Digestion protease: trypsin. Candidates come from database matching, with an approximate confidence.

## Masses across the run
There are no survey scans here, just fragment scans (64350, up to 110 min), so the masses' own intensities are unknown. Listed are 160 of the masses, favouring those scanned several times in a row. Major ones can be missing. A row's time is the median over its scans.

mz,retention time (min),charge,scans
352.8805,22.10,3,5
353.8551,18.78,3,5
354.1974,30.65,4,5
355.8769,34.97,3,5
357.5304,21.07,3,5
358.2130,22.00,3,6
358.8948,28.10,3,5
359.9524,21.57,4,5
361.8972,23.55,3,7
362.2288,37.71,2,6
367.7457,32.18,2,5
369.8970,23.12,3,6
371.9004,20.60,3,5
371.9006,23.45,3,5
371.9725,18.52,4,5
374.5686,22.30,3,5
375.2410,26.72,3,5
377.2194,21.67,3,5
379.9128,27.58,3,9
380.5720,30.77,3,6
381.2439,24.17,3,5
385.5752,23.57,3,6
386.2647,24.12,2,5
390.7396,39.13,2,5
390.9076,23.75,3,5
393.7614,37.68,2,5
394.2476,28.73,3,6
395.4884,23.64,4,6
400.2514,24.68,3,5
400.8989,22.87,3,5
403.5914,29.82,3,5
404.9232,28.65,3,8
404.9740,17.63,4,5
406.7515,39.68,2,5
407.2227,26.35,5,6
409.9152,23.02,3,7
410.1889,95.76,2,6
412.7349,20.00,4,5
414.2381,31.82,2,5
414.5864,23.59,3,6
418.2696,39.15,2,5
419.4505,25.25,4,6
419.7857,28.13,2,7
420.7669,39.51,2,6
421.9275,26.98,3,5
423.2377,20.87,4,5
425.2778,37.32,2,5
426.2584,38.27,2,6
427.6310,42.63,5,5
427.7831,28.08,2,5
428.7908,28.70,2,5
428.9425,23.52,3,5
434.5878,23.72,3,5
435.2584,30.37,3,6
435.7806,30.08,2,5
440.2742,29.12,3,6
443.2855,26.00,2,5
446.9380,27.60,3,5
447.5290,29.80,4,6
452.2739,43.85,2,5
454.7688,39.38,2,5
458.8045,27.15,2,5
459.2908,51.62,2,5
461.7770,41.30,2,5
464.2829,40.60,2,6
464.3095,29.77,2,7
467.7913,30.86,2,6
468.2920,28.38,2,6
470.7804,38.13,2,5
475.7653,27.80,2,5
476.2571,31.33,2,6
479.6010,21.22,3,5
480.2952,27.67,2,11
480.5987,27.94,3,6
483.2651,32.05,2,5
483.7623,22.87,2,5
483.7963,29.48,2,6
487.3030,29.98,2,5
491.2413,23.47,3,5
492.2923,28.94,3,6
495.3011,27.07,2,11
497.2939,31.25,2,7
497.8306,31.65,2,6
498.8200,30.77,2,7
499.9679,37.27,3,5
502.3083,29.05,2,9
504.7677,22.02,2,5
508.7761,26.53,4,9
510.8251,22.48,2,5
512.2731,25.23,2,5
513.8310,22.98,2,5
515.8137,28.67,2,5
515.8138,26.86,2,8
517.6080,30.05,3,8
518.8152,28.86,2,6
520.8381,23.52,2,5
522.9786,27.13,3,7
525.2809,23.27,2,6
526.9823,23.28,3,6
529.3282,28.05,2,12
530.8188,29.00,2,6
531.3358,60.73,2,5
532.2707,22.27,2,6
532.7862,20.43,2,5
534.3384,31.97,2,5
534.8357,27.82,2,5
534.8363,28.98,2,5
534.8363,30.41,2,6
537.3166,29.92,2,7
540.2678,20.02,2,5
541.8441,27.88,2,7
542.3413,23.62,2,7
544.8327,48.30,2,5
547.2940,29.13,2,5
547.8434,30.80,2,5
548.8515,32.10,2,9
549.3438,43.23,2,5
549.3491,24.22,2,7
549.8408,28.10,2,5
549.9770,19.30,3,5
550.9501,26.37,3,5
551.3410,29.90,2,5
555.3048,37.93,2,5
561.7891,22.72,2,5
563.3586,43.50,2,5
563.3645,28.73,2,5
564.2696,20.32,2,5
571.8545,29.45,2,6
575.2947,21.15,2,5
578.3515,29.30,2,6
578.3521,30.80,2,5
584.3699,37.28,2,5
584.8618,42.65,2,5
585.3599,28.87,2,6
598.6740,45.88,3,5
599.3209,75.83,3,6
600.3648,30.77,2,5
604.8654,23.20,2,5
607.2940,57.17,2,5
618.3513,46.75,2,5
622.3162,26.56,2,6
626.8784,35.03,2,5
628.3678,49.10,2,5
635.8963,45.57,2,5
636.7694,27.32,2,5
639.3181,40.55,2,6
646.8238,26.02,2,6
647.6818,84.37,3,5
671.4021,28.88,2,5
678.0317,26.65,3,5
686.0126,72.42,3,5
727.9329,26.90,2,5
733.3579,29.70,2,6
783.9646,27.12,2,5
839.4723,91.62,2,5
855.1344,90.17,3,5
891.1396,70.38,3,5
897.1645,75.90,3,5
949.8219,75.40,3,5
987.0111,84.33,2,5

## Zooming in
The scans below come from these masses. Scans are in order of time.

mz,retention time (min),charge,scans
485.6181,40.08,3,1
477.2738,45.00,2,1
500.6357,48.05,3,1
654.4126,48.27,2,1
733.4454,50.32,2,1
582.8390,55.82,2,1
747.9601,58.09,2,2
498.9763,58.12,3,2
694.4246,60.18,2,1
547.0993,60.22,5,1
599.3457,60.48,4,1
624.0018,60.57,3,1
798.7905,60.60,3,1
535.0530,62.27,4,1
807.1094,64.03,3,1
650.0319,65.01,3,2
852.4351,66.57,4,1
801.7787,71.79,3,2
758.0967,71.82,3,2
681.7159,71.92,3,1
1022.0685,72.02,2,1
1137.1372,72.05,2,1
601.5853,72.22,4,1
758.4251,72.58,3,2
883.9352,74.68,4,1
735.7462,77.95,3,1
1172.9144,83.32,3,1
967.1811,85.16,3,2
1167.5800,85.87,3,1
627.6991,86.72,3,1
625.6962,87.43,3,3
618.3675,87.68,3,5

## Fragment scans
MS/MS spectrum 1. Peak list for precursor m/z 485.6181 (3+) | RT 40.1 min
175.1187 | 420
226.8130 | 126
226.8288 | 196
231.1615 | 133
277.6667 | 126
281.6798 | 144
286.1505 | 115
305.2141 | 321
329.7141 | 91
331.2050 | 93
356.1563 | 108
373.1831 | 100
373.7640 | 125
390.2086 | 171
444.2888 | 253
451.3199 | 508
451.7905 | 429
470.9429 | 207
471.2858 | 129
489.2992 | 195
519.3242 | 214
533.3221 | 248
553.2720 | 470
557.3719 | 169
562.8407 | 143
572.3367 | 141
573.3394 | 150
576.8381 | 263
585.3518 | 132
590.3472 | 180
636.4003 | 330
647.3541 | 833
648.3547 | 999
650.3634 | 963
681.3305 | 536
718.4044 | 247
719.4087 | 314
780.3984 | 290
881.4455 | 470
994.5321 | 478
Peak labels: y1 +R 175.1187, y3 +SQ 390.2086, y4 +Y 553.2720, y5 +Q 681.3305, y6 +V 780.3984, y7 +T 881.4455, y8 +I 994.5321, b1++ +[+304.2071]-R 231.1615, b5++ 451.7905, b6++ +Y 533.3221, b7++ +S 576.8381, y2-NH3 286.1505, y3-NH3 373.1831, b2-NH3 557.3719, b3-NH3++ 329.7141, whole tag 305.2141
Call: [+304.2071]-RITVQYSQR (0.99)

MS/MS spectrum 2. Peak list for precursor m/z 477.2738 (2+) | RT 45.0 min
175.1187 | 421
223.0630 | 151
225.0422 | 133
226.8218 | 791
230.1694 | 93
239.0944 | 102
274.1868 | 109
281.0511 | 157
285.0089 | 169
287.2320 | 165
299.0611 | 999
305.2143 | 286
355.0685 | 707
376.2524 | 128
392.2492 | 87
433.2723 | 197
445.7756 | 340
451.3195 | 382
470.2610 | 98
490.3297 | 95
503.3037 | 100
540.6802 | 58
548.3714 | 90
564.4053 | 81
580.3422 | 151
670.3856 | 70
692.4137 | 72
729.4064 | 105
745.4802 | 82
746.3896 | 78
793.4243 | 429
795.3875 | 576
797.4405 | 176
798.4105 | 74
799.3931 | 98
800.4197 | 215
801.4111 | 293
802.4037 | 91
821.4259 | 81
Peak labels: none
Call: no reliable match

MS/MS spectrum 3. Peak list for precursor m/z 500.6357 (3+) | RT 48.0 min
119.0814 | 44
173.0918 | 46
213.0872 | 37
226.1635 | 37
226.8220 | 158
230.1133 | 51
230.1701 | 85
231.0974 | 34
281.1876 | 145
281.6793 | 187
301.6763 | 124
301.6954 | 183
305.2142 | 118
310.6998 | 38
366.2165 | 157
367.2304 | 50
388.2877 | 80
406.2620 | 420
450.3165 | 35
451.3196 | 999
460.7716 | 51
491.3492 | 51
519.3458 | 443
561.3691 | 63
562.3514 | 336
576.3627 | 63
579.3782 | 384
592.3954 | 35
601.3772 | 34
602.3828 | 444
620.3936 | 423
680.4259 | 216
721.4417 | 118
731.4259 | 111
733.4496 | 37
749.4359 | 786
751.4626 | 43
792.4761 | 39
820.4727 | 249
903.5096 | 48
Peak labels: y1 +K[+304.2071] 451.3196, y1++ 226.1635, y2 +Q 579.3782, y3 +T 680.4259, y4 +A 751.4626, b1 +[+304.2071]-T 406.2620, b2 +L 519.3458, b3 +T 620.3936, b4 +E 749.4359, b5 +A 820.4727, y2-H2O 561.3691, y2-NH3 562.3514, y2-NH3++ 281.6793, y4-H2O 733.4496, y4-H2O++ 367.2304, b3-H2O 602.3828, b4-H2O 731.4259, b6-H2O 903.5096, a2 491.3492, a3 592.3954, a4 721.4417, a5 792.4761, internal AT 173.0918, internal TE-H2O 213.0872, internal TQ 230.1133, internal TE 231.0974, whole tag 305.2142
Call: [+304.2071]-TLTEATQK[+304.2071] (0.99)

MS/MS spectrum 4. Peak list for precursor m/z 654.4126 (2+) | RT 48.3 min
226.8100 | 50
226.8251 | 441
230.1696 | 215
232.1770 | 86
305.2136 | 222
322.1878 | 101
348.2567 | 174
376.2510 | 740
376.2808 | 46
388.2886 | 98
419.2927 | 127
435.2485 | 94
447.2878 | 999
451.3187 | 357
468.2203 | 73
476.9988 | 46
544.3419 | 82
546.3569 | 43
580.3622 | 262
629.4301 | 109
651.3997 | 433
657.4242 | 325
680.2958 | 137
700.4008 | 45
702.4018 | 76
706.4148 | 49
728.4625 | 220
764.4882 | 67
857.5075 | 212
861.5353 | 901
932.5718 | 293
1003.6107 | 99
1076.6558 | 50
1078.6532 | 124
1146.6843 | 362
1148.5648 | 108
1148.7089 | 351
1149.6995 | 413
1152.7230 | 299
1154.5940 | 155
Peak labels: y1 +K[+304.2071] 451.3187, y2 +E 580.3622, y3 +A 651.3997, y4 +I 764.4882, y5 +P 861.5353, y6 +A 932.5718, b1 +[+304.2071]-A 376.2510, b2 +A 447.2878, b3 +P 544.3419, b4 +I 657.4242, b5 +A 728.4625, b6 +E 857.5075, a1 348.2567, a2 419.2927, a4 629.4301, whole tag 305.2136
Call: [+304.2071]-AAPIAEK[+304.2071] (0.99)

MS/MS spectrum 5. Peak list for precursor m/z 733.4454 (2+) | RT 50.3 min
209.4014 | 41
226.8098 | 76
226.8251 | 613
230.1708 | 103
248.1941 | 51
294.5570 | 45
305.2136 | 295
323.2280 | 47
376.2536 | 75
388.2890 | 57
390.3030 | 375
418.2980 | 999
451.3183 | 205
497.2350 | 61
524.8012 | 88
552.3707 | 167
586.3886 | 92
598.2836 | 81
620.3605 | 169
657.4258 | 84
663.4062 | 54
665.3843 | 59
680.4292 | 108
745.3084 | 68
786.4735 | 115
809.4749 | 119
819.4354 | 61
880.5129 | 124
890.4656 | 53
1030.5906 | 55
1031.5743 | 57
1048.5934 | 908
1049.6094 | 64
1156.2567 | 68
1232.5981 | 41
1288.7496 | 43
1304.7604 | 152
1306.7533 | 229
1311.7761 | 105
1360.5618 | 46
Peak labels: y1 +K[+304.2071] 451.3183, y2 +T 552.3707, y3 +Q 680.4292, y4 +E 809.4749, y5 +A 880.5129, y7 +PA 1048.5934, y7++ 524.8012, b1 +[+304.2071]-L 418.2980, b3 +PA 586.3886, b4 +A 657.4258, b5 +E 786.4735, y3-NH3 663.4062, y7-H2O 1030.5906, y7-NH3 1031.5743, a1 390.3030, internal PAAEQ 497.2350, internal PAAEQT 598.2836, whole tag 305.2136
Call: [+304.2071]-LPAAEQTK[+304.2071] (0.99)

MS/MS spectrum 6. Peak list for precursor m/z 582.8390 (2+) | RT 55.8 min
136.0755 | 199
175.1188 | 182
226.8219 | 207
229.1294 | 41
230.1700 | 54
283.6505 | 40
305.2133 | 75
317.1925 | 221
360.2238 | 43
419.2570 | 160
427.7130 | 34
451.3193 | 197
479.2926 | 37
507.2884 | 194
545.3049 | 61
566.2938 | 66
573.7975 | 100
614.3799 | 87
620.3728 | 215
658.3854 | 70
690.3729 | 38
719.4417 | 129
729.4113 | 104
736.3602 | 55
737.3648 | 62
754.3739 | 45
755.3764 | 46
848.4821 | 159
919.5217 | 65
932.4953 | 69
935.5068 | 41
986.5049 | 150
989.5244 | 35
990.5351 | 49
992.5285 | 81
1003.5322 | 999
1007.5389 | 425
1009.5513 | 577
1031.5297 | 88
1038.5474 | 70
Peak labels: y1 +R 175.1188, y3 +AA 317.1925, y5 +VE 545.3049, y6 +I 658.3854, b1 +[+304.2071]-W[+15.9949] 507.2884, b2 +I 620.3728, b3 +V 719.4417, b4 +E 848.4821, b5 +A 919.5217, y2-NH3 229.1294, a1 479.2926, whole tag 305.2133
Call: [+304.2071]-W[+15.9949]IVEAAR (0.90)

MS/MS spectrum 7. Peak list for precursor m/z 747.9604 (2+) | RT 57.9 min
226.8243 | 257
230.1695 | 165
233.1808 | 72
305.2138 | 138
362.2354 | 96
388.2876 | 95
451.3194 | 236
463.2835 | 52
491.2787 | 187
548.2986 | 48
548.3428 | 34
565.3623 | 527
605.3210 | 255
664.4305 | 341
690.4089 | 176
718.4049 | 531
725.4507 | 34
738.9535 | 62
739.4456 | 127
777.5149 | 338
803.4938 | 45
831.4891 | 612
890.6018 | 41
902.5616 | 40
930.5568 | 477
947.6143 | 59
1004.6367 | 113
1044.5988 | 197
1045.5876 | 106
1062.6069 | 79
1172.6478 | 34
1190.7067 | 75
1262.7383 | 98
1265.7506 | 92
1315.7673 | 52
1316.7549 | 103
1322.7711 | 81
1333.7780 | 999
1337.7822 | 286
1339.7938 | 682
Peak labels: y1 +K[+304.2071] 451.3194, y2 +N 565.3623, y3 +V 664.4305, y4 +L 777.5149, y5 +I 890.6018, y6 +G 947.6143, y7 +G 1004.6367, b1 +[+304.2071]-G 362.2354, b2 +E 491.2787, b3 +G 548.2986, b4 +G 605.3210, b5 +I 718.4049, b6 +L 831.4891, b7 +V 930.5568, b8 +N 1044.5988, a2 463.2835, a5 690.4089, a6 803.4938, a7 902.5616, p-H2O++ 738.9535, p-NH3++ 739.4456, whole tag 305.2138
Call: [+304.2071]-GEGGILVNK[+304.2071] (0.99)

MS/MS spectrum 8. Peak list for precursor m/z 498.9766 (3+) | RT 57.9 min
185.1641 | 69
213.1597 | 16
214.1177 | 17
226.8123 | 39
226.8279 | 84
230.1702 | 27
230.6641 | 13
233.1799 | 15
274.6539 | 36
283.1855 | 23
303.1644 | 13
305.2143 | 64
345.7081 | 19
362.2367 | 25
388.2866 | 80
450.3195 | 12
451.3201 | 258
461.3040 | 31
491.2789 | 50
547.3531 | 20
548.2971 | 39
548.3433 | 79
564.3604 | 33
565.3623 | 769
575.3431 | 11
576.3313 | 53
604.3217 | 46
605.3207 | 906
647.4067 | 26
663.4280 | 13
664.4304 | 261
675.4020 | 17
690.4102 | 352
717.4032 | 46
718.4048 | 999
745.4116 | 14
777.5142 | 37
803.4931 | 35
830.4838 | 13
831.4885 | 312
The same neutral mass as scan 7, at another charge and at about the same time. Shared peaks include scan 7's b3, b4, b5, b6, y1, y2, y3 and y4.
Peak labels: y1 +K[+304.2071] 451.3201, y2 +N 565.3623, y2++ 283.1855, y3 +V 664.4304, y4 +L 777.5142, b1 +[+304.2071]-G 362.2367, b2 +E 491.2789, b3 +G 548.2971, b4 +G 605.3207, b5 +I 718.4048, b6 +L 831.4885, y2-H2O 547.3531, y3-NH3 647.4067, a5 690.4102, a6 803.4931, internal LV-CO 185.1641, internal LV 213.1597, internal VN 214.1177, whole tag 305.2143
Call: [+304.2071]-GEGGILVNK[+304.2071] (0.99)

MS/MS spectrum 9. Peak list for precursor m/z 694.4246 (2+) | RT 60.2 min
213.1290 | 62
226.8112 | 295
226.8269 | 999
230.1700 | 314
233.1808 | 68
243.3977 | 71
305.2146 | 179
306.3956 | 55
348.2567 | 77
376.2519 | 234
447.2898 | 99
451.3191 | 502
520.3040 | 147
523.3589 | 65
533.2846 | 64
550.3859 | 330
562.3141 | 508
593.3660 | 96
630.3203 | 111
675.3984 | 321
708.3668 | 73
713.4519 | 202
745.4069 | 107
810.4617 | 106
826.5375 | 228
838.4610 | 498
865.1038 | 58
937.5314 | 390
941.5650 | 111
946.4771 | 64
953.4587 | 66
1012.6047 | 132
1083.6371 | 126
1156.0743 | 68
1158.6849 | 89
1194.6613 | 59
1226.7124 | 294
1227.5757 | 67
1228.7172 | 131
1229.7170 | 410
Peak labels: y1 +K[+304.2071] 451.3191, y2 +V 550.3859, y3 +Y 713.4519, y4 +L 826.5375, y5 +D 941.5650, y6 +A 1012.6047, b1 +[+304.2071]-A 376.2519, b2 +A 447.2898, b3 +D 562.3141, b4 +L 675.3984, b5 +Y 838.4610, b6 +V 937.5314, a1 348.2567, whole tag 305.2146
Call: [+304.2071]-AADLYVK[+304.2071] (0.99)

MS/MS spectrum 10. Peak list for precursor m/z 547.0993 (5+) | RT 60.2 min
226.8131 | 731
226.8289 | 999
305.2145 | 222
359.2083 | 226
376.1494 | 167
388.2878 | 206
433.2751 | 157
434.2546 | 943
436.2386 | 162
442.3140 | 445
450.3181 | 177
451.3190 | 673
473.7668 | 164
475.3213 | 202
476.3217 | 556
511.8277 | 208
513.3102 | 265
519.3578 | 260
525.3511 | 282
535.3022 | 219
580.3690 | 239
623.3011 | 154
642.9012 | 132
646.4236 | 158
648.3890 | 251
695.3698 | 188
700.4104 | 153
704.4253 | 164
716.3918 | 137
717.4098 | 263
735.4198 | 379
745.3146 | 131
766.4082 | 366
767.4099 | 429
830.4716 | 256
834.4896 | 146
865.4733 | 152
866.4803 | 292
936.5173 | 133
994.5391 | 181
Peak labels: y1 +K[+304.2071] 451.3190, y2++ +K[+304.2071] 442.3140, y4++ +EF 580.3690, b2 +[+304.2071]-AH 513.3102, b5++ +PFN 436.2386, b8++ +QMD 623.3011, y7-NH3++ 735.4198, whole tag 305.2145
Call: [+304.2071]-AHPFNQMDTPEEFK[+304.2071]K[+304.2071] (0.90)

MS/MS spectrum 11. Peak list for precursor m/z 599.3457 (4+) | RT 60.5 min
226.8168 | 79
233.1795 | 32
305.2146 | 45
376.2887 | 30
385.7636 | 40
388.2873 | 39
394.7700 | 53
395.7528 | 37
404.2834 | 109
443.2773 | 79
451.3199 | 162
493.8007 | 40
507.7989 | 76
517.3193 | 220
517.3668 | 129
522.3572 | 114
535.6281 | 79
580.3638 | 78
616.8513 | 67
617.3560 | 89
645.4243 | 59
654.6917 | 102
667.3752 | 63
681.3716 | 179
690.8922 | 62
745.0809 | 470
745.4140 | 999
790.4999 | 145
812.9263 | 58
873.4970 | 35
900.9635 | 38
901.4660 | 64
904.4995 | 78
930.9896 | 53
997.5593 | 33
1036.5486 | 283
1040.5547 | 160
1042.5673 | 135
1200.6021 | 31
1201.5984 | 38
Peak labels: y1 +K[+304.2071] 451.3199, y2 +E 580.3638, y4 +PL 790.4999, y4++ 395.7528, y6++ +SR 517.3193, y8++ +AE 617.3560, y9++ +F 690.8922, y11++ +DE 812.9263, b1 +[+304.2071]-V 404.2834, b2 +L 517.3668, b4++ +PR 385.7636, b5++ +D 443.2773, b6++ +E 507.7989, b8++ +FA 616.8513, b9++ +E 681.3716, b11+++ +SR 535.6281, y13-NH3++ 930.9896, b6-NH3 997.5593, a1 376.2887, whole tag 305.2146
Call: [+304.2071]-VLPRDEFAESRPLEK[+304.2071] (0.99)

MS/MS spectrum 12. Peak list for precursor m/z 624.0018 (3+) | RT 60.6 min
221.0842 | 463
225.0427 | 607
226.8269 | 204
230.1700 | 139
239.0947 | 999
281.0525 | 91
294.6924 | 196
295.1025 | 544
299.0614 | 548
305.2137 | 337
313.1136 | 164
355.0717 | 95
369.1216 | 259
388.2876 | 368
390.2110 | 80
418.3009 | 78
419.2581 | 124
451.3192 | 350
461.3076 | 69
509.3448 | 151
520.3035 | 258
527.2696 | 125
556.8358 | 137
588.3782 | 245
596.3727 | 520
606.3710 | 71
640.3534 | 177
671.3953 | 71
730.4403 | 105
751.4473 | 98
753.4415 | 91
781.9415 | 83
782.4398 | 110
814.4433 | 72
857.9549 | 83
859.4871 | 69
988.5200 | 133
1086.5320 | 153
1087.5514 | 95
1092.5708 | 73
Peak labels: y1 +K[+304.2071] 451.3192, y2 +H 588.3782, y2++ 294.6924, y3 +Y 751.4473, b1 +[+304.2071]-N 419.2581, b2 +T 520.3035, b4 +PL 730.4403, b5 +E 859.4871, b6 +E 988.5200, whole tag 305.2137
Call: [+304.2071]-NTPLEEMYHK[+304.2071] (0.90)

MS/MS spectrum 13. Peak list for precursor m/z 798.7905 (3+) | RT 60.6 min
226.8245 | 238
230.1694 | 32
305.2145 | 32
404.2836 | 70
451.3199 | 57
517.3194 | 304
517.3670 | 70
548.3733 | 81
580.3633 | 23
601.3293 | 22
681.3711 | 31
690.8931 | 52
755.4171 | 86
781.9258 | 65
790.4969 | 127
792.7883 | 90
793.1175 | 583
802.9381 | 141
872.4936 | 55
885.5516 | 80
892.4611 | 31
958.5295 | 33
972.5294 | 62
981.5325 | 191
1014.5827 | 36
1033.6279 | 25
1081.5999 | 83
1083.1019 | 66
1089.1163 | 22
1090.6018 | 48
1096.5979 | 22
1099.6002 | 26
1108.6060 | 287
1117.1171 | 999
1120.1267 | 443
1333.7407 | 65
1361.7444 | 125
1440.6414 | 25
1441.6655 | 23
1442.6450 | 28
Same neutral mass as scan 11, at another charge and at about the same time. Recurring here: scan 11's b1, b2, b9++, y1, y2, y4, y6++ and y9++.
Peak labels: y1 +K[+304.2071] 451.3199, y2 +E 580.3633, y4 +PL 790.4969, y6 +SR 1033.6279, y6++ 517.3194, y9++ +FAE 690.8931, y10++ +E 755.4171, b1 +[+304.2071]-V 404.2836, b2 +L 517.3670, b5 +PRD 885.5516, b6 +E 1014.5827, b9 +FAE 1361.7444, b9++ 681.3711, b11++ +SR 802.9381, b14++ +PLE 972.5294, a9 1333.7407, p-H2O+++ 792.7883, p-NH3+++ 793.1175, whole tag 305.2145
Call: [+304.2071]-VLPRDEFAESRPLEK[+304.2071] (0.99)

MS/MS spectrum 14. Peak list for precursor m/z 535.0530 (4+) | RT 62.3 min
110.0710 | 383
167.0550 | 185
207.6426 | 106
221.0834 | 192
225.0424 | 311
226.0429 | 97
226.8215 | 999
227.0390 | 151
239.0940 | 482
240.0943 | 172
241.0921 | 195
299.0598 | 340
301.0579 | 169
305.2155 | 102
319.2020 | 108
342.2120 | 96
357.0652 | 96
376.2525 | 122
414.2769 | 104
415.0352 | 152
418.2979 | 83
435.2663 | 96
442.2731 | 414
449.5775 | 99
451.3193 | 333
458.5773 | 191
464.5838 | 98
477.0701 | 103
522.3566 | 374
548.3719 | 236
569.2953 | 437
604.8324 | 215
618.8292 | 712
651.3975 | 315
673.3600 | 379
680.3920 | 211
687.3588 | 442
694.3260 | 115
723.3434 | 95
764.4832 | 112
Peak labels: y1 +K[+304.2071] 451.3193, y2 +A 522.3566, y3 +E 651.3975, y4 +I 764.4832, b1 +[+304.2071]-I 418.2979, b3 +FN[+0.9840] 680.3920, b7++ 569.2953, b8++ +V 618.8292, b9++ +H 687.3588, b9+++ 458.5773, y5-H2O++ 442.2731, immonium H 110.0710, whole tag 305.2155
Call: [+304.2071]-IFN[+0.9840]DRGEVHIEAK[+304.2071] (0.98)

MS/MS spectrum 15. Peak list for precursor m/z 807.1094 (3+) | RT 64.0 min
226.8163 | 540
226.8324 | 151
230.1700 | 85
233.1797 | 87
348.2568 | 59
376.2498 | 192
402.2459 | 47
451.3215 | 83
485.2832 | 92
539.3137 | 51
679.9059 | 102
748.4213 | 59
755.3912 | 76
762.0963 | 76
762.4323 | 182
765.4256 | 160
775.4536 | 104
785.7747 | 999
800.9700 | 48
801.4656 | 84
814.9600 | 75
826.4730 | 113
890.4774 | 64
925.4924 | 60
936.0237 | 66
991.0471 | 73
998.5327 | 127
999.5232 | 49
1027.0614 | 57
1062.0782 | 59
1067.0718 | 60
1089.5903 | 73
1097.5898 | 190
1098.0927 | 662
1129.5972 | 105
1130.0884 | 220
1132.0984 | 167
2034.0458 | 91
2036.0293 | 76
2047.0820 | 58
Peak labels: y3 +NIR 402.2459, y7 890.4774, b1 +[+304.2071]-A 376.2498, b2 +Y 539.3137, b4 +SE 755.3912, b6 +AV 925.4924, b9++ +K[+304.2071]GD 765.4256, b10++ +V 814.9600, b12++ +LE 936.0237, y4-CH4SO 485.2832, y7-CH4SO 826.4730, y9-CH4SO 998.5327, a1 348.2568, p-CH4SO+++ 785.7747
Call: [+304.2071]-AYSEAVK[+304.2071]GDVLEM[+15.9949]NIR (0.90)

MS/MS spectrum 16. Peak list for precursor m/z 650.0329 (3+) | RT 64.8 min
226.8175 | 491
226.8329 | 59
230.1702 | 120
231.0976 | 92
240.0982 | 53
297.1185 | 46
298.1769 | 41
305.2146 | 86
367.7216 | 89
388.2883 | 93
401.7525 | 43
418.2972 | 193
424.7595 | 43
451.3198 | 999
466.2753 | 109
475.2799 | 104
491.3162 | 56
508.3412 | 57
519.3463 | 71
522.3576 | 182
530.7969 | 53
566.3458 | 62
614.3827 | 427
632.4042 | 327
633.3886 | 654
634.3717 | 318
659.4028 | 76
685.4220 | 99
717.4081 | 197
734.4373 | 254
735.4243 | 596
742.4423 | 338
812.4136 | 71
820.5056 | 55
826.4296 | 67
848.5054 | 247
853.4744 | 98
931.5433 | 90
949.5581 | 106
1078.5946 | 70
Peak labels: y1 +K[+304.2071] 451.3198, y2 +Y 614.3827, y3 +A 685.4220, y4 +G 742.4423, b1 +[+304.2071]-I 418.2972, b2 +T 519.3463, b3 +D 634.3717, b4 +T 735.4243, b5 +L 848.5054, b6 +T 949.5581, b7 +E 1078.5946, y5-NH3 853.4744, b4-H2O 717.4081, b6-H2O 931.5433, a5 820.5056, internal TE 231.0976, whole tag 305.2146
Call: [+304.2071]-ITDTLTEQGAYK[+304.2071] (0.99)

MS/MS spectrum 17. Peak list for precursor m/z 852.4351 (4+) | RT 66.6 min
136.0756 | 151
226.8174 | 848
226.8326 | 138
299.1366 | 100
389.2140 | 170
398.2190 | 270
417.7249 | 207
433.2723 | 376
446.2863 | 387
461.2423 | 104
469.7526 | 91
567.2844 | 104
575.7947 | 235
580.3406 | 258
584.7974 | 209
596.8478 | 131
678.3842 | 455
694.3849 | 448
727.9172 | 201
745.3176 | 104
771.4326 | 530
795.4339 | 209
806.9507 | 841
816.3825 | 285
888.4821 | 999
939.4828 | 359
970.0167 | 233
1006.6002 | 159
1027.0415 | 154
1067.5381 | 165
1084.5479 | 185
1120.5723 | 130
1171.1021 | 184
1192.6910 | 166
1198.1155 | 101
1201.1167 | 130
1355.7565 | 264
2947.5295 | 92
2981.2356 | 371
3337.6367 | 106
Peak labels: y5++ 446.2863, y6 +D 1006.6002, y8 +SV 1192.6910, y8++ 596.8478, y9 +Y 1355.7565, y9++ 678.3842, y10++ +V 727.9172, y11++ +S 771.4326, y12++ +A 806.9507, y13++ +Y 888.4821, y14++ +Y 970.0167, y15++ +N 1027.0415, y16++ +D 1084.5479, b1 +[+304.2071]-Q 433.2723, b2 +F 580.3406, b3 +N 694.3849, b4 +T 795.4339, b6 +GS 939.4828, b7 +Q 1067.5381, immonium Y 136.0756
Call: [+304.2071]-QFNTGSQTADNYYASVYSVDQGVK[+304.2071]R (0.99)

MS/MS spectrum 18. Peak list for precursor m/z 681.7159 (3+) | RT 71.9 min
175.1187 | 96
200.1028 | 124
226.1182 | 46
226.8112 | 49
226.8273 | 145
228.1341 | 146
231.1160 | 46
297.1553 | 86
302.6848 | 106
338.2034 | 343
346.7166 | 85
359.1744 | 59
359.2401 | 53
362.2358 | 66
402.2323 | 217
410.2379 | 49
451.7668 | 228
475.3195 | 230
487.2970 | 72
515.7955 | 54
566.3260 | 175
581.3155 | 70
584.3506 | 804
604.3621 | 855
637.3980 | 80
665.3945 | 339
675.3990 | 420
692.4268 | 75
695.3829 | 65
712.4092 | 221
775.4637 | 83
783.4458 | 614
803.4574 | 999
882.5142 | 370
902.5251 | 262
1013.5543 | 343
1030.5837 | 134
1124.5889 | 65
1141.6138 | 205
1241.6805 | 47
Peak labels: y1 +R 175.1187, y3 +AL 359.2401, y5 +GA 487.2970, y6 +P 584.3506, y7 +Q 712.4092, y8 +A 783.4458, y9 +V 882.5142, y10 +M 1013.5543, y11 +Q 1141.6138, b1 +[+304.2071]-G 362.2358, b2 +L 475.3195, b3 +E 604.3621, b4 +A 675.3990, b5 +Q 803.4574, b6 +V 902.5251, b7 +Q 1030.5837, y7-NH3 695.3829, y11-NH3 1124.5889, a5 775.4637, internal AQ 200.1028, internal QP 226.1182, internal QV 228.1341, internal MV 231.1160, internal AQP 297.1553, internal VQM 359.1744, internal PGAAL 410.2379
Call: [+304.2071]-GLEAQVQMVAQPGAALR (0.99)

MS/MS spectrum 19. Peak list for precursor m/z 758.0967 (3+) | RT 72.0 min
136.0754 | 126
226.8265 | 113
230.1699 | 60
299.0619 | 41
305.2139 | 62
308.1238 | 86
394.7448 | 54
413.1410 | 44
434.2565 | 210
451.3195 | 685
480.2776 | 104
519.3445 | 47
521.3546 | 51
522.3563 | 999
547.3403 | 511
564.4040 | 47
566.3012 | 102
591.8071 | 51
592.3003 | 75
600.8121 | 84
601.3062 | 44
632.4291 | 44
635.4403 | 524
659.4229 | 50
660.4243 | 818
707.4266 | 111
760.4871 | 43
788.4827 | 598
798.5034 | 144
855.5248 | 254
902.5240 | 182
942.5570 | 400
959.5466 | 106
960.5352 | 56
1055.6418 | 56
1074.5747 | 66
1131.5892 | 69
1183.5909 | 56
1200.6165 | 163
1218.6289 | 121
Peak labels: y1 +K[+304.2071] 451.3195, y2 +A 522.3563, y3 +L 635.4403, y4 +Y 798.5034, y5 +G 855.5248, y6 +S 942.5570, y7 +I 1055.6418, b1 +[+304.2071]-E 434.2565, b2 +I 547.3403, b3 +I 660.4243, b4 +Q 788.4827, b5 +N 902.5240, b6 +G 959.5466, b9-NH3 1200.6165, a2 519.3445, a3 632.4291, a4 760.4871, internal SGY 308.1238, immonium Y 136.0754, whole tag 305.2139
Call: [+304.2071]-EIIQNGNGSISGYLAK[+304.2071] (0.99)

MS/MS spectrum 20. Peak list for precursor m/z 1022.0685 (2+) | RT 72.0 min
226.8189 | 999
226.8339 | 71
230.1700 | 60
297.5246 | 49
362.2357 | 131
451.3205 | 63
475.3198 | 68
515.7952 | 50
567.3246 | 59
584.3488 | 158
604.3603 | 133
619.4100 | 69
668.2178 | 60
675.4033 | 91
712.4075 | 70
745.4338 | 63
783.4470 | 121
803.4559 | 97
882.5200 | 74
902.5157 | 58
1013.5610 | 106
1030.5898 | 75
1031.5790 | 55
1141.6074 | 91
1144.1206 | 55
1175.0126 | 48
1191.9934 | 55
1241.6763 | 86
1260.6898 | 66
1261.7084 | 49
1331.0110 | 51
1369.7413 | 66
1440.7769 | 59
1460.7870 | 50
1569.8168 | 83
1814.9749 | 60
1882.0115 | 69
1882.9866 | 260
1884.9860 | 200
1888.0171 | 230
The same neutral mass as scan 18, at another charge and at about the same time. The peaks in common include scan 18's b6, b7, y6, y7, y8, y9, y10 and y11.
Peak labels: y6 584.3488, y7 +Q 712.4075, y8 +A 783.4470, y9 +V 882.5200, y10 +M 1013.5610, y11 +Q 1141.6074, b1 +[+304.2071]-G 362.2357, b2 +L 475.3198, b3 +E 604.3603, b4 +A 675.4033, b5 +Q 803.4559, b6 +V 902.5157, b7 +Q 1030.5898, b9 +MV 1260.6898, y6-NH3 567.3246
Call: [+304.2071]-GLEAQVQMVAQPGAALR (0.99)

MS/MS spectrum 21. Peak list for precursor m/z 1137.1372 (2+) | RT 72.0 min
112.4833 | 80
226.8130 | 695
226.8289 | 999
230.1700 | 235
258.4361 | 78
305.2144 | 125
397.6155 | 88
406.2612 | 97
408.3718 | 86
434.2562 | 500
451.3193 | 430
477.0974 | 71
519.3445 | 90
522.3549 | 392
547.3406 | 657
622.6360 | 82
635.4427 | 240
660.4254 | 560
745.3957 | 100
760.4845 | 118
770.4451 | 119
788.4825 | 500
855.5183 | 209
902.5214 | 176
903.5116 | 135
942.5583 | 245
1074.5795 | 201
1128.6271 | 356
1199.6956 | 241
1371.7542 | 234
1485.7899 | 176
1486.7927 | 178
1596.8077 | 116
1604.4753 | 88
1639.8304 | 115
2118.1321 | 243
Compared with scan 19, the neutral mass is about 0.99 Da heavier. The peaks in common include that scan's b3, b4, b5, y1, y2, y3, y5 and y6.
Peak labels: y1 +K[+304.2071] 451.3193, y2 +A 522.3549, y3 +L 635.4427, y5 +GY 855.5183, y6 +S 942.5583, y9 +GSI 1199.6956, y11 +GN[+0.9840] 1371.7542, y12 +N 1485.7899, b1 +[+304.2071]-E 434.2562, b2 +I 547.3406, b3 +I 660.4254, b4 +Q 788.4825, b5 +N 902.5214, b7 +GN[+0.9840] 1074.5795, y13-NH3 1596.8077, a1 406.2612, a2 519.3445, a4 760.4845, p-NH3++ 1128.6271, whole tag 305.2144, y12 13C 1486.7927
Call: [+304.2071]-EIIQNGN[+0.9840]GSISGYLAK[+304.2071] (0.85) or [+304.2071]-EIIQN[+0.9840]GNGSISGYLAK[+304.2071] (0.10)
The doubt is over which residue is modified.

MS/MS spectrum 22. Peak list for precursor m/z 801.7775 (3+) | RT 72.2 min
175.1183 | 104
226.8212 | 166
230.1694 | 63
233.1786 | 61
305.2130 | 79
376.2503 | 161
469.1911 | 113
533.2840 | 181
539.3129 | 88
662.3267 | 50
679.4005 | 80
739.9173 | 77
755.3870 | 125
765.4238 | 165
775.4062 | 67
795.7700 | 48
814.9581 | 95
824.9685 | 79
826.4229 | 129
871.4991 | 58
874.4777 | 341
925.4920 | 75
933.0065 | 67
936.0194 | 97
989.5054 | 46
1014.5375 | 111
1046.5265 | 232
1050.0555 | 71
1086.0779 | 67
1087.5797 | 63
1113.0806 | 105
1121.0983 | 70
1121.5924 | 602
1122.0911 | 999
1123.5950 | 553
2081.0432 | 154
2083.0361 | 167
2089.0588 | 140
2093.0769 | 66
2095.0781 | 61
Against scan 15, this peptide measures about 16.00 Da lighter. Recurring here: scan 15's b1, b2, b4, b6, b9++, b10++ and b12++. Moved by the same mass: that scan's y7 to 874.4777.
Peak labels: y1 +R 175.1183, y4 +MNI 533.2840, y5 +E 662.3267, y6 +L 775.4062, y7 +V 874.4777, y8 +D 989.5054, y9 +G 1046.5265, y10++ +K[+304.2071] 739.9173, y12++ +AV 824.9685, y14++ +SE 933.0065, y15++ +Y 1014.5375, b1 +[+304.2071]-A 376.2503, b2 +Y 539.3129, b4 +SE 755.3870, b5 +A 826.4229, b6 +V 925.4920, b7++ +K[+304.2071] 679.4005, b9++ +GD 765.4238, b10++ +V 814.9581, b11++ +L 871.4991, b12++ +E 936.0194, b14-NH3++ 1050.0555, p-H2O+++ 795.7700, whole tag 305.2130
Call: [+304.2071]-AYSEAVK[+304.2071]GDVLEMNIR (0.99)

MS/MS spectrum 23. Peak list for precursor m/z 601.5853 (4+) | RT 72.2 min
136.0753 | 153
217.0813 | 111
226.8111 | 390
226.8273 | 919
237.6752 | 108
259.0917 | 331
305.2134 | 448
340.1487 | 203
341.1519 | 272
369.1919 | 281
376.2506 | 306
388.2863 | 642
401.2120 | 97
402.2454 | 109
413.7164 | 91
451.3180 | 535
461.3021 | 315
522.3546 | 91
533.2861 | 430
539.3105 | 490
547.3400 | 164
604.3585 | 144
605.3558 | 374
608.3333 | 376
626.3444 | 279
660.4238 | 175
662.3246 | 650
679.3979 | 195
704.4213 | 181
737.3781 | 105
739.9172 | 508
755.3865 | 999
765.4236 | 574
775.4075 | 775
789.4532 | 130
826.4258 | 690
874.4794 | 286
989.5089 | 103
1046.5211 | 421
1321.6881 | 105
Same neutral mass as scan 22, in a different charge state and at about the same time. Shared peaks include that scan's b9++, y4, y5, y6, y7, y8, y9 and y10++.
Peak labels: y3 +NIR 402.2454, y4 +M 533.2861, y5 +E 662.3246, y6 +L 775.4075, y7 +V 874.4794, y8 +D 989.5089, y9 +G 1046.5211, y10++ +K[+304.2071] 739.9172, y11++ +V 789.4532, b1 +[+304.2071]-A 376.2506, b2 +Y 539.3105, b3 +S 626.3444, b4 +E 755.3865, b5 +A 826.4258, b7++ +VK[+304.2071] 679.3979, b9++ +GD 765.4236, b3-H2O 608.3333, b4-H2O 737.3781, internal SE 217.0813, internal K[+304.2071]GD 605.3558, internal VK[+304.2071]GD 704.4213, immonium Y 136.0753, whole tag 305.2134
Call: [+304.2071]-AYSEAVK[+304.2071]GDVLEMNIR (0.99)

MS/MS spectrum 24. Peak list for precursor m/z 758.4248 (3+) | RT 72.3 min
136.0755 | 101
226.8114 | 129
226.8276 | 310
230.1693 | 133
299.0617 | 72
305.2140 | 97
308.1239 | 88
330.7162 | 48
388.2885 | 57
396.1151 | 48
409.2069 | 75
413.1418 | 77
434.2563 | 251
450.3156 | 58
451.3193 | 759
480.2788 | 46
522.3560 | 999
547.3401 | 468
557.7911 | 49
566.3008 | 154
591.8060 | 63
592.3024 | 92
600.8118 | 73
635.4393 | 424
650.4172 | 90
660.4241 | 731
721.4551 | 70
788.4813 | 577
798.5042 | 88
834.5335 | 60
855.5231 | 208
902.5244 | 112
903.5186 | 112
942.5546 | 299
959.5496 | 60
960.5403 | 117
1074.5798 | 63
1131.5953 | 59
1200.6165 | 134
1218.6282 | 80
The same neutral mass as scan 21, at another charge and at about the same time. Shared peaks include scan 21's b4, b5, b7, y1, y2, y3, y5 and y6.
Peak labels: y1 +K[+304.2071] 451.3193, y2 +A 522.3560, y3 +L 635.4393, y4 +Y 798.5042, y5 +G 855.5231, y6 +S 942.5546, b1 +[+304.2071]-E 434.2563, b2 +I 547.3401, b3 +I 660.4241, b4 +Q 788.4813, b5 +N 902.5244, b6 +G 959.5496, b7 +N[+0.9840] 1074.5798, b8 +G 1131.5953, b9 +S 1218.6282, b9-H2O 1200.6165, internal SGY 308.1239, immonium Y 136.0755, whole tag 305.2140
Call: [+304.2071]-EIIQNGN[+0.9840]GSISGYLAK[+304.2071] (0.95)

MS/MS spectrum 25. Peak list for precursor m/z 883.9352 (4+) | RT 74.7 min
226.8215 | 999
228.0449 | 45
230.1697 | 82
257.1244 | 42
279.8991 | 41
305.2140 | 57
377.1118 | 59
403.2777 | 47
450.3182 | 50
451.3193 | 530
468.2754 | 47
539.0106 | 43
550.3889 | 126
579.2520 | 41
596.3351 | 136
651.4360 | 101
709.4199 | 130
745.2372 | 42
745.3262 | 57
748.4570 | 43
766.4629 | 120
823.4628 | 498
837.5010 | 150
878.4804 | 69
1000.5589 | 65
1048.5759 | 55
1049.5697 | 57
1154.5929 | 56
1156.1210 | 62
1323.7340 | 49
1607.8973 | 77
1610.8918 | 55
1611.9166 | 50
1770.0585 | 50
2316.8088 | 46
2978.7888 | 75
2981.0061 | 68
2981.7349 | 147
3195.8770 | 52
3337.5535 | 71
Peak labels: y1 +K[+304.2071] 451.3193, y2 +V 550.3889, y3 +T 651.4360, y4 +D 766.4629, y5 +A 837.5010, y6 +Y 1000.5589, b1 +[+304.2071]-Y 468.2754, b2 +Q 596.3351, b3 +L 709.4199, b4 +N 823.4628, b6 +PQ 1048.5759, y4-H2O 748.4570, internal QQ 257.1244, internal NM[+15.9949]D 377.1118, whole tag 305.2140
Call: [+304.2071]-YQLNPQGM[+15.9949]DTSNM[+15.9949]DVFVQQYADTVK[+304.2071] (0.90)

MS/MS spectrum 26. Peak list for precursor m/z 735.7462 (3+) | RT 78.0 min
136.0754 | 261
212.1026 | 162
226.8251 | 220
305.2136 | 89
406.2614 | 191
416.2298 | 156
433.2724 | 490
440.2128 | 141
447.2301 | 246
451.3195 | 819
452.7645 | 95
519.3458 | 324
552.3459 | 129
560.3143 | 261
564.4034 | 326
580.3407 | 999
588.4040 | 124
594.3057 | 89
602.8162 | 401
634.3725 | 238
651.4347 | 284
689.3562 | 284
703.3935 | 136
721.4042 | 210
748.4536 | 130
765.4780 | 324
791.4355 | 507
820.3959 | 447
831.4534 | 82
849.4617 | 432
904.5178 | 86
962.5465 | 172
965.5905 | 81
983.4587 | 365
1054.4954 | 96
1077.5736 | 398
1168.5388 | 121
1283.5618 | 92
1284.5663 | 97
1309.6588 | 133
Peak labels: y1 +K[+304.2071] 451.3195, y2 +L 564.4034, y3 +S 651.4347, y4 +N 765.4780, y6 +SL 965.5905, b1 +[+304.2071]-T 406.2614, b2 +I 519.3458, b3 +N[+0.9840] 634.3725, b4 +S 721.4042, b5 +Q 849.4617, b6 +L 962.5465, b7 +D 1077.5736, y4-NH3 748.4536, b4-H2O 703.3935, b5-H2O 831.4534, b9-H2O 1309.6588, immonium Y 136.0754, whole tag 305.2136
Call: [+304.2071]-TIN[+0.9840]SQLDYSLNSLK[+304.2071] (0.99)

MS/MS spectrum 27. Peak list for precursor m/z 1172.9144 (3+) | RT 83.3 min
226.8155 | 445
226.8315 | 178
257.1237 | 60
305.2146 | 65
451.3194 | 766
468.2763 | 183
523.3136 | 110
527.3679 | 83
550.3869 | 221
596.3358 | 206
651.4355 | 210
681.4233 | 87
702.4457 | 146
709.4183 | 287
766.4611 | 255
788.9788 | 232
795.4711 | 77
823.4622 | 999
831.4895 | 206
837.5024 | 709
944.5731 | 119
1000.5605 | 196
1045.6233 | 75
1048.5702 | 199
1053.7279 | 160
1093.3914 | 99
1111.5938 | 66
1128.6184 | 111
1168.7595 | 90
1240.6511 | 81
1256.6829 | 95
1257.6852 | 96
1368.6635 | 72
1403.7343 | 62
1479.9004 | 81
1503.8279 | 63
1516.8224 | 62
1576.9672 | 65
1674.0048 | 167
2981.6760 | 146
Relative to scan 25, this peptide measures about 15.99 Da lighter. The peaks in common include scan 25's b4, b6, y1, y2, y3, y4, y5 and y6.
Peak labels: y1 +K[+304.2071] 451.3194, y2 +V 550.3869, y3 +T 651.4355, y4 +D 766.4611, y5 +A 837.5024, y6 +Y 1000.5605, y7 +Q 1128.6184, y8 +Q 1256.6829, b1 +[+304.2071]-Y 468.2763, b2 +Q 596.3358, b3 +L 709.4183, b4 +N 823.4622, b6 +PQ 1048.5702, y7-NH3 1111.5938, a3 681.4233, a4 795.4711, internal QQ 257.1237, whole tag 305.2146, y8 13C 1257.6852
Call: [+304.2071]-YQLNPQGM[+15.9949]DTSNMDVFVQQYADTVK[+304.2071] (0.55) or [+304.2071]-YQLNPQGMDTSNM[+15.9949]DVFVQQYADTVK[+304.2071] (0.40)
The doubt is over which residue is modified.

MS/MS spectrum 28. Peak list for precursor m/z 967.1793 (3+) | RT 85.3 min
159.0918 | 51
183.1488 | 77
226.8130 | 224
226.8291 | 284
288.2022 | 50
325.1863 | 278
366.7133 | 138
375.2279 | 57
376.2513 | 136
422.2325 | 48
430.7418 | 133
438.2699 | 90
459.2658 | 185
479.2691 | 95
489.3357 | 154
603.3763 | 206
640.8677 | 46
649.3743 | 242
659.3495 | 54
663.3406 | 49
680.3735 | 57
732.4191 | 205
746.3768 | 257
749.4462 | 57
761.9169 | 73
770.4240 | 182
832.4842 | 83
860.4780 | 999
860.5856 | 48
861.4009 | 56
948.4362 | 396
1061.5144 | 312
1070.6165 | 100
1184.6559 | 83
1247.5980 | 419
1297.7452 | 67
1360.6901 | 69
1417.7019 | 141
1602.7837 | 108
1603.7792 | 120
Peak labels: y2 +LR 288.2022, y4 +GN 459.2658, y6 +AE 659.3495, y7 +S 746.3768, y8 +D 861.4009, y9 +S 948.4362, y10 +L 1061.5144, y11 +W 1247.5980, y12 +I 1360.6901, y13 +G 1417.7019, y15 +GQ 1602.7837, b1 +[+304.2071]-A 376.2513, b2 +I 489.3357, b3 +N 603.3763, b4 +E 732.4191, b5 +Q 860.4780, b7 +PL 1070.6165, b8 +N 1184.6559, b9 +L 1297.7452, a5 832.4842, internal PLN 325.1863, internal PLNL 438.2699, immonium W 159.0918, y15 13C 1603.7792
Call: [+304.2071]-AINEQPLNLGQGIWLSDSAEGNLR (0.99)

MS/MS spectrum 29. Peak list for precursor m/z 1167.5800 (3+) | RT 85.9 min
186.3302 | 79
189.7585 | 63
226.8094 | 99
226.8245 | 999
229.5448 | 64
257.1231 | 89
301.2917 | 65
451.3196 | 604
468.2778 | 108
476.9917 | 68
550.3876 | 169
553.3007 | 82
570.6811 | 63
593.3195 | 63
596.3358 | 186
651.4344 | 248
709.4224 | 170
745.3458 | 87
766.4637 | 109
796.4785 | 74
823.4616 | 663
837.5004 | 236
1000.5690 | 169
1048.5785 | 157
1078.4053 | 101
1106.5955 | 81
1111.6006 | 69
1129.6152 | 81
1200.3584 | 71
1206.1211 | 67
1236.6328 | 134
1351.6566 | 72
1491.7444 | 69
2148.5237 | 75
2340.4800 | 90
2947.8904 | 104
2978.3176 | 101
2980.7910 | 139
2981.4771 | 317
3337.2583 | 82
Relative to scan 25, the neutral mass is about 31.99 Da lighter. Recurring here: scan 25's b4, b6, y1, y2, y3, y4, y5 and y6.
Peak labels: y1 +K[+304.2071] 451.3196, y2 +V 550.3876, y3 +T 651.4344, y4 +D 766.4637, y5 +A 837.5004, y6 +Y 1000.5690, b1 +[+304.2071]-Y 468.2778, b2 +Q 596.3358, b3 +L 709.4224, b4 +N 823.4616, b6 +PQ 1048.5785, b8 +GM 1236.6328, b9 +D 1351.6566, y7-NH3 1111.6006, internal QQ 257.1231
Call: [+304.2071]-YQLNPQGMDTSNMDVFVQQYADTVK[+304.2071] (0.99)

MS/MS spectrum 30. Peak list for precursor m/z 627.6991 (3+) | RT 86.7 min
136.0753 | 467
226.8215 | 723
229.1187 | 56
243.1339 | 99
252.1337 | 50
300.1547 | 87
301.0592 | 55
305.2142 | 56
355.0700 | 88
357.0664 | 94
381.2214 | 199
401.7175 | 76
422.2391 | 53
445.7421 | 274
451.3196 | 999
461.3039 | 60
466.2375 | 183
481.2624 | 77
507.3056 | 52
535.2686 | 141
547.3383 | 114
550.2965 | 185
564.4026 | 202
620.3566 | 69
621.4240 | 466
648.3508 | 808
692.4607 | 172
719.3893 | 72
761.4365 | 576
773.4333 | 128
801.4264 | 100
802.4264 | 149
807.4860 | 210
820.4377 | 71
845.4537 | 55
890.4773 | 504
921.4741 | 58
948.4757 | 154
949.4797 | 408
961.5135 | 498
Peak labels: y1 +K[+304.2071] 451.3196, y2 +I 564.4026, y3 +G 621.4240, y4 +A 692.4607, y5 +D 807.4860, b2 +[+304.2071]-DS[+27.9949] 535.2686, b3 +I 648.3508, b4 +L 761.4365, b5 +E 890.4773, b6 +A 961.5135, a3 620.3566, internal S[+27.9949]I 229.1187, internal LE 243.1339, internal AID 300.1547, whole tag 305.2142
Call: [+304.2071]-DS[+27.9949]ILEAIDAGIK[+304.2071] (0.90)

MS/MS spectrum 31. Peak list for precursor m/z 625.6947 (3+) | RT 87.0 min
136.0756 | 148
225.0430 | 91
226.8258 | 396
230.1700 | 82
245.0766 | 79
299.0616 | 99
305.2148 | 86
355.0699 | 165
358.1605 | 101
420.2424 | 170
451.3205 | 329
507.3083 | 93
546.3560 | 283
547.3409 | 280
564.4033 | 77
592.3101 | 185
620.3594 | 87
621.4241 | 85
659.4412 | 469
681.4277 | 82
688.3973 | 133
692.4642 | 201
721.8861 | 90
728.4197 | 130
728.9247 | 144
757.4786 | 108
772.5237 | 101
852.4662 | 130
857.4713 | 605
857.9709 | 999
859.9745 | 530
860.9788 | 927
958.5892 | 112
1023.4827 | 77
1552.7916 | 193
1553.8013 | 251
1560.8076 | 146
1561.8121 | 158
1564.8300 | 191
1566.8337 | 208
Peak labels: y1 +K[+304.2071] 451.3205, y2 +I 564.4033, y3 +G 621.4241, y4 +A 692.4642, y7++ +AID[+21.9819] 507.3083, y11++ 728.4197, b1 +[+304.2071]-D 420.2424, b3 +SI 620.3594, whole tag 305.2148, y11++ 13C 728.9247
Call: [+304.2071]-DSILEAIDAGIK[+304.2071] and a sodium ion in place of a proton (+21.982 Da), position not fixed by the fragments (0.40) or something unlisted (0.60)

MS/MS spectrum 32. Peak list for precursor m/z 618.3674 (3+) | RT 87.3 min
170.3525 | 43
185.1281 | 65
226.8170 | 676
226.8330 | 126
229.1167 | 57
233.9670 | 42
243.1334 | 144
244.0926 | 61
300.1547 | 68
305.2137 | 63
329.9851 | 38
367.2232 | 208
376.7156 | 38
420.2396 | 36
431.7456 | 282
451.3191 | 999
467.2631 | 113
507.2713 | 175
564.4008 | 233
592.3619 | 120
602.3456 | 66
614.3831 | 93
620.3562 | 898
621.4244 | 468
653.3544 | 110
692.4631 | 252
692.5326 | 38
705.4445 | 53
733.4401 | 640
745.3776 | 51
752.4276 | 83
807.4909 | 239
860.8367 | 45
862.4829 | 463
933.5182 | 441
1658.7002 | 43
Compared with scan 30, the neutral mass is about 28.00 Da lighter. Shared peaks include scan 30's y1, y2, y3, y4 and y5. Moved by the same mass: that scan's b2 to 507.2713, b3 to 620.3562, b4 to 733.4401, b5 to 862.4829, b6 to 933.5182.
Peak labels: y1 +K[+304.2071] 451.3191, y2 +I 564.4008, y3 +G 621.4244, y4 +A 692.4631, y5 +D 807.4909, b1 +[+304.2071]-D 420.2396, b2 +S 507.2713, b3 +I 620.3562, b4 +L 733.4401, b5 +E 862.4829, b6 +A 933.5182, b3-H2O 602.3456, a3 592.3619, a4 705.4445, internal AI 185.1281, internal ID 229.1167, internal LE 243.1334, internal DAG 244.0926, internal AID 300.1547, whole tag 305.2137
Call: [+304.2071]-DSILEAIDAGIK[+304.2071] (0.99)

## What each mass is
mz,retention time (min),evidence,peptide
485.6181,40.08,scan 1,[+304.2071]-RITVQYSQR
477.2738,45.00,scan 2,no label
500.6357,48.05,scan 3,[+304.2071]-TLTEATQK[+304.2071]
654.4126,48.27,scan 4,[+304.2071]-AAPIAEK[+304.2071]
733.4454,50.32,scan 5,[+304.2071]-LPAAEQTK[+304.2071]
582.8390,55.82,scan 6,[+304.2071]-W[+15.9949]IVEAAR
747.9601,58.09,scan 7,[+304.2071]-GEGGILVNK[+304.2071]
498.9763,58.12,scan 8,[+304.2071]-GEGGILVNK[+304.2071]
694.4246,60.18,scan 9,[+304.2071]-AADLYVK[+304.2071]
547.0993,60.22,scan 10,[+304.2071]-AHPFNQMDTPEEFK[+304.2071]K[+304.2071]
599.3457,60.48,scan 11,[+304.2071]-VLPRDEFAESRPLEK[+304.2071]
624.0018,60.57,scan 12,[+304.2071]-NTPLEEMYHK[+304.2071]
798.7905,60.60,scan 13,[+304.2071]-VLPRDEFAESRPLEK[+304.2071]
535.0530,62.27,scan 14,[+304.2071]-IFN[+0.9840]DRGEVHIEAK[+304.2071]
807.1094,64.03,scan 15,[+304.2071]-AYSEAVK[+304.2071]GDVLEM[+15.9949]NIR
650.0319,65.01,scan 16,[+304.2071]-ITDTLTEQGAYK[+304.2071]
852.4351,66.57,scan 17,[+304.2071]-QFNTGSQTADNYYASVYSVDQGVK[+304.2071]R
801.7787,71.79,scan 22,[+304.2071]-AYSEAVK[+304.2071]GDVLEMNIR
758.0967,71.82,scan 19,[+304.2071]-EIIQNGNGSISGYLAK[+304.2071]
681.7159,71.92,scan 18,[+304.2071]-GLEAQVQMVAQPGAALR
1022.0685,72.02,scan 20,[+304.2071]-GLEAQVQMVAQPGAALR
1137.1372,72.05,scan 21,[+304.2071]-EIIQNGN[+0.9840]GSISGYLAK[+304.2071] (site uncertain)
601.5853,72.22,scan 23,[+304.2071]-AYSEAVK[+304.2071]GDVLEMNIR
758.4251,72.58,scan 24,[+304.2071]-EIIQNGN[+0.9840]GSISGYLAK[+304.2071]
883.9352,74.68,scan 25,[+304.2071]-YQLNPQGM[+15.9949]DTSNM[+15.9949]DVFVQQYADTVK[+304.2071]
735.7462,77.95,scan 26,[+304.2071]-TIN[+0.9840]SQLDYSLNSLK[+304.2071]
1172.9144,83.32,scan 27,[+304.2071]-YQLNPQGM[+15.9949]DTSNMDVFVQQYADTVK[+304.2071] (site uncertain)
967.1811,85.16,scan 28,[+304.2071]-AINEQPLNLGQGIWLSDSAEGNLR
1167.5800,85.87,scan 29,[+304.2071]-YQLNPQGMDTSNMDVFVQQYADTVK[+304.2071]
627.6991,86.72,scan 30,[+304.2071]-DS[+27.9949]ILEAIDAGIK[+304.2071]
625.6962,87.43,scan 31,[+304.2071]-DSILEAIDAGIK[+304.2071] + a sodium ion in place of a proton (+21.982 Da) (site open) (only a guess)
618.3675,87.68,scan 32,[+304.2071]-DSILEAIDAGIK[+304.2071]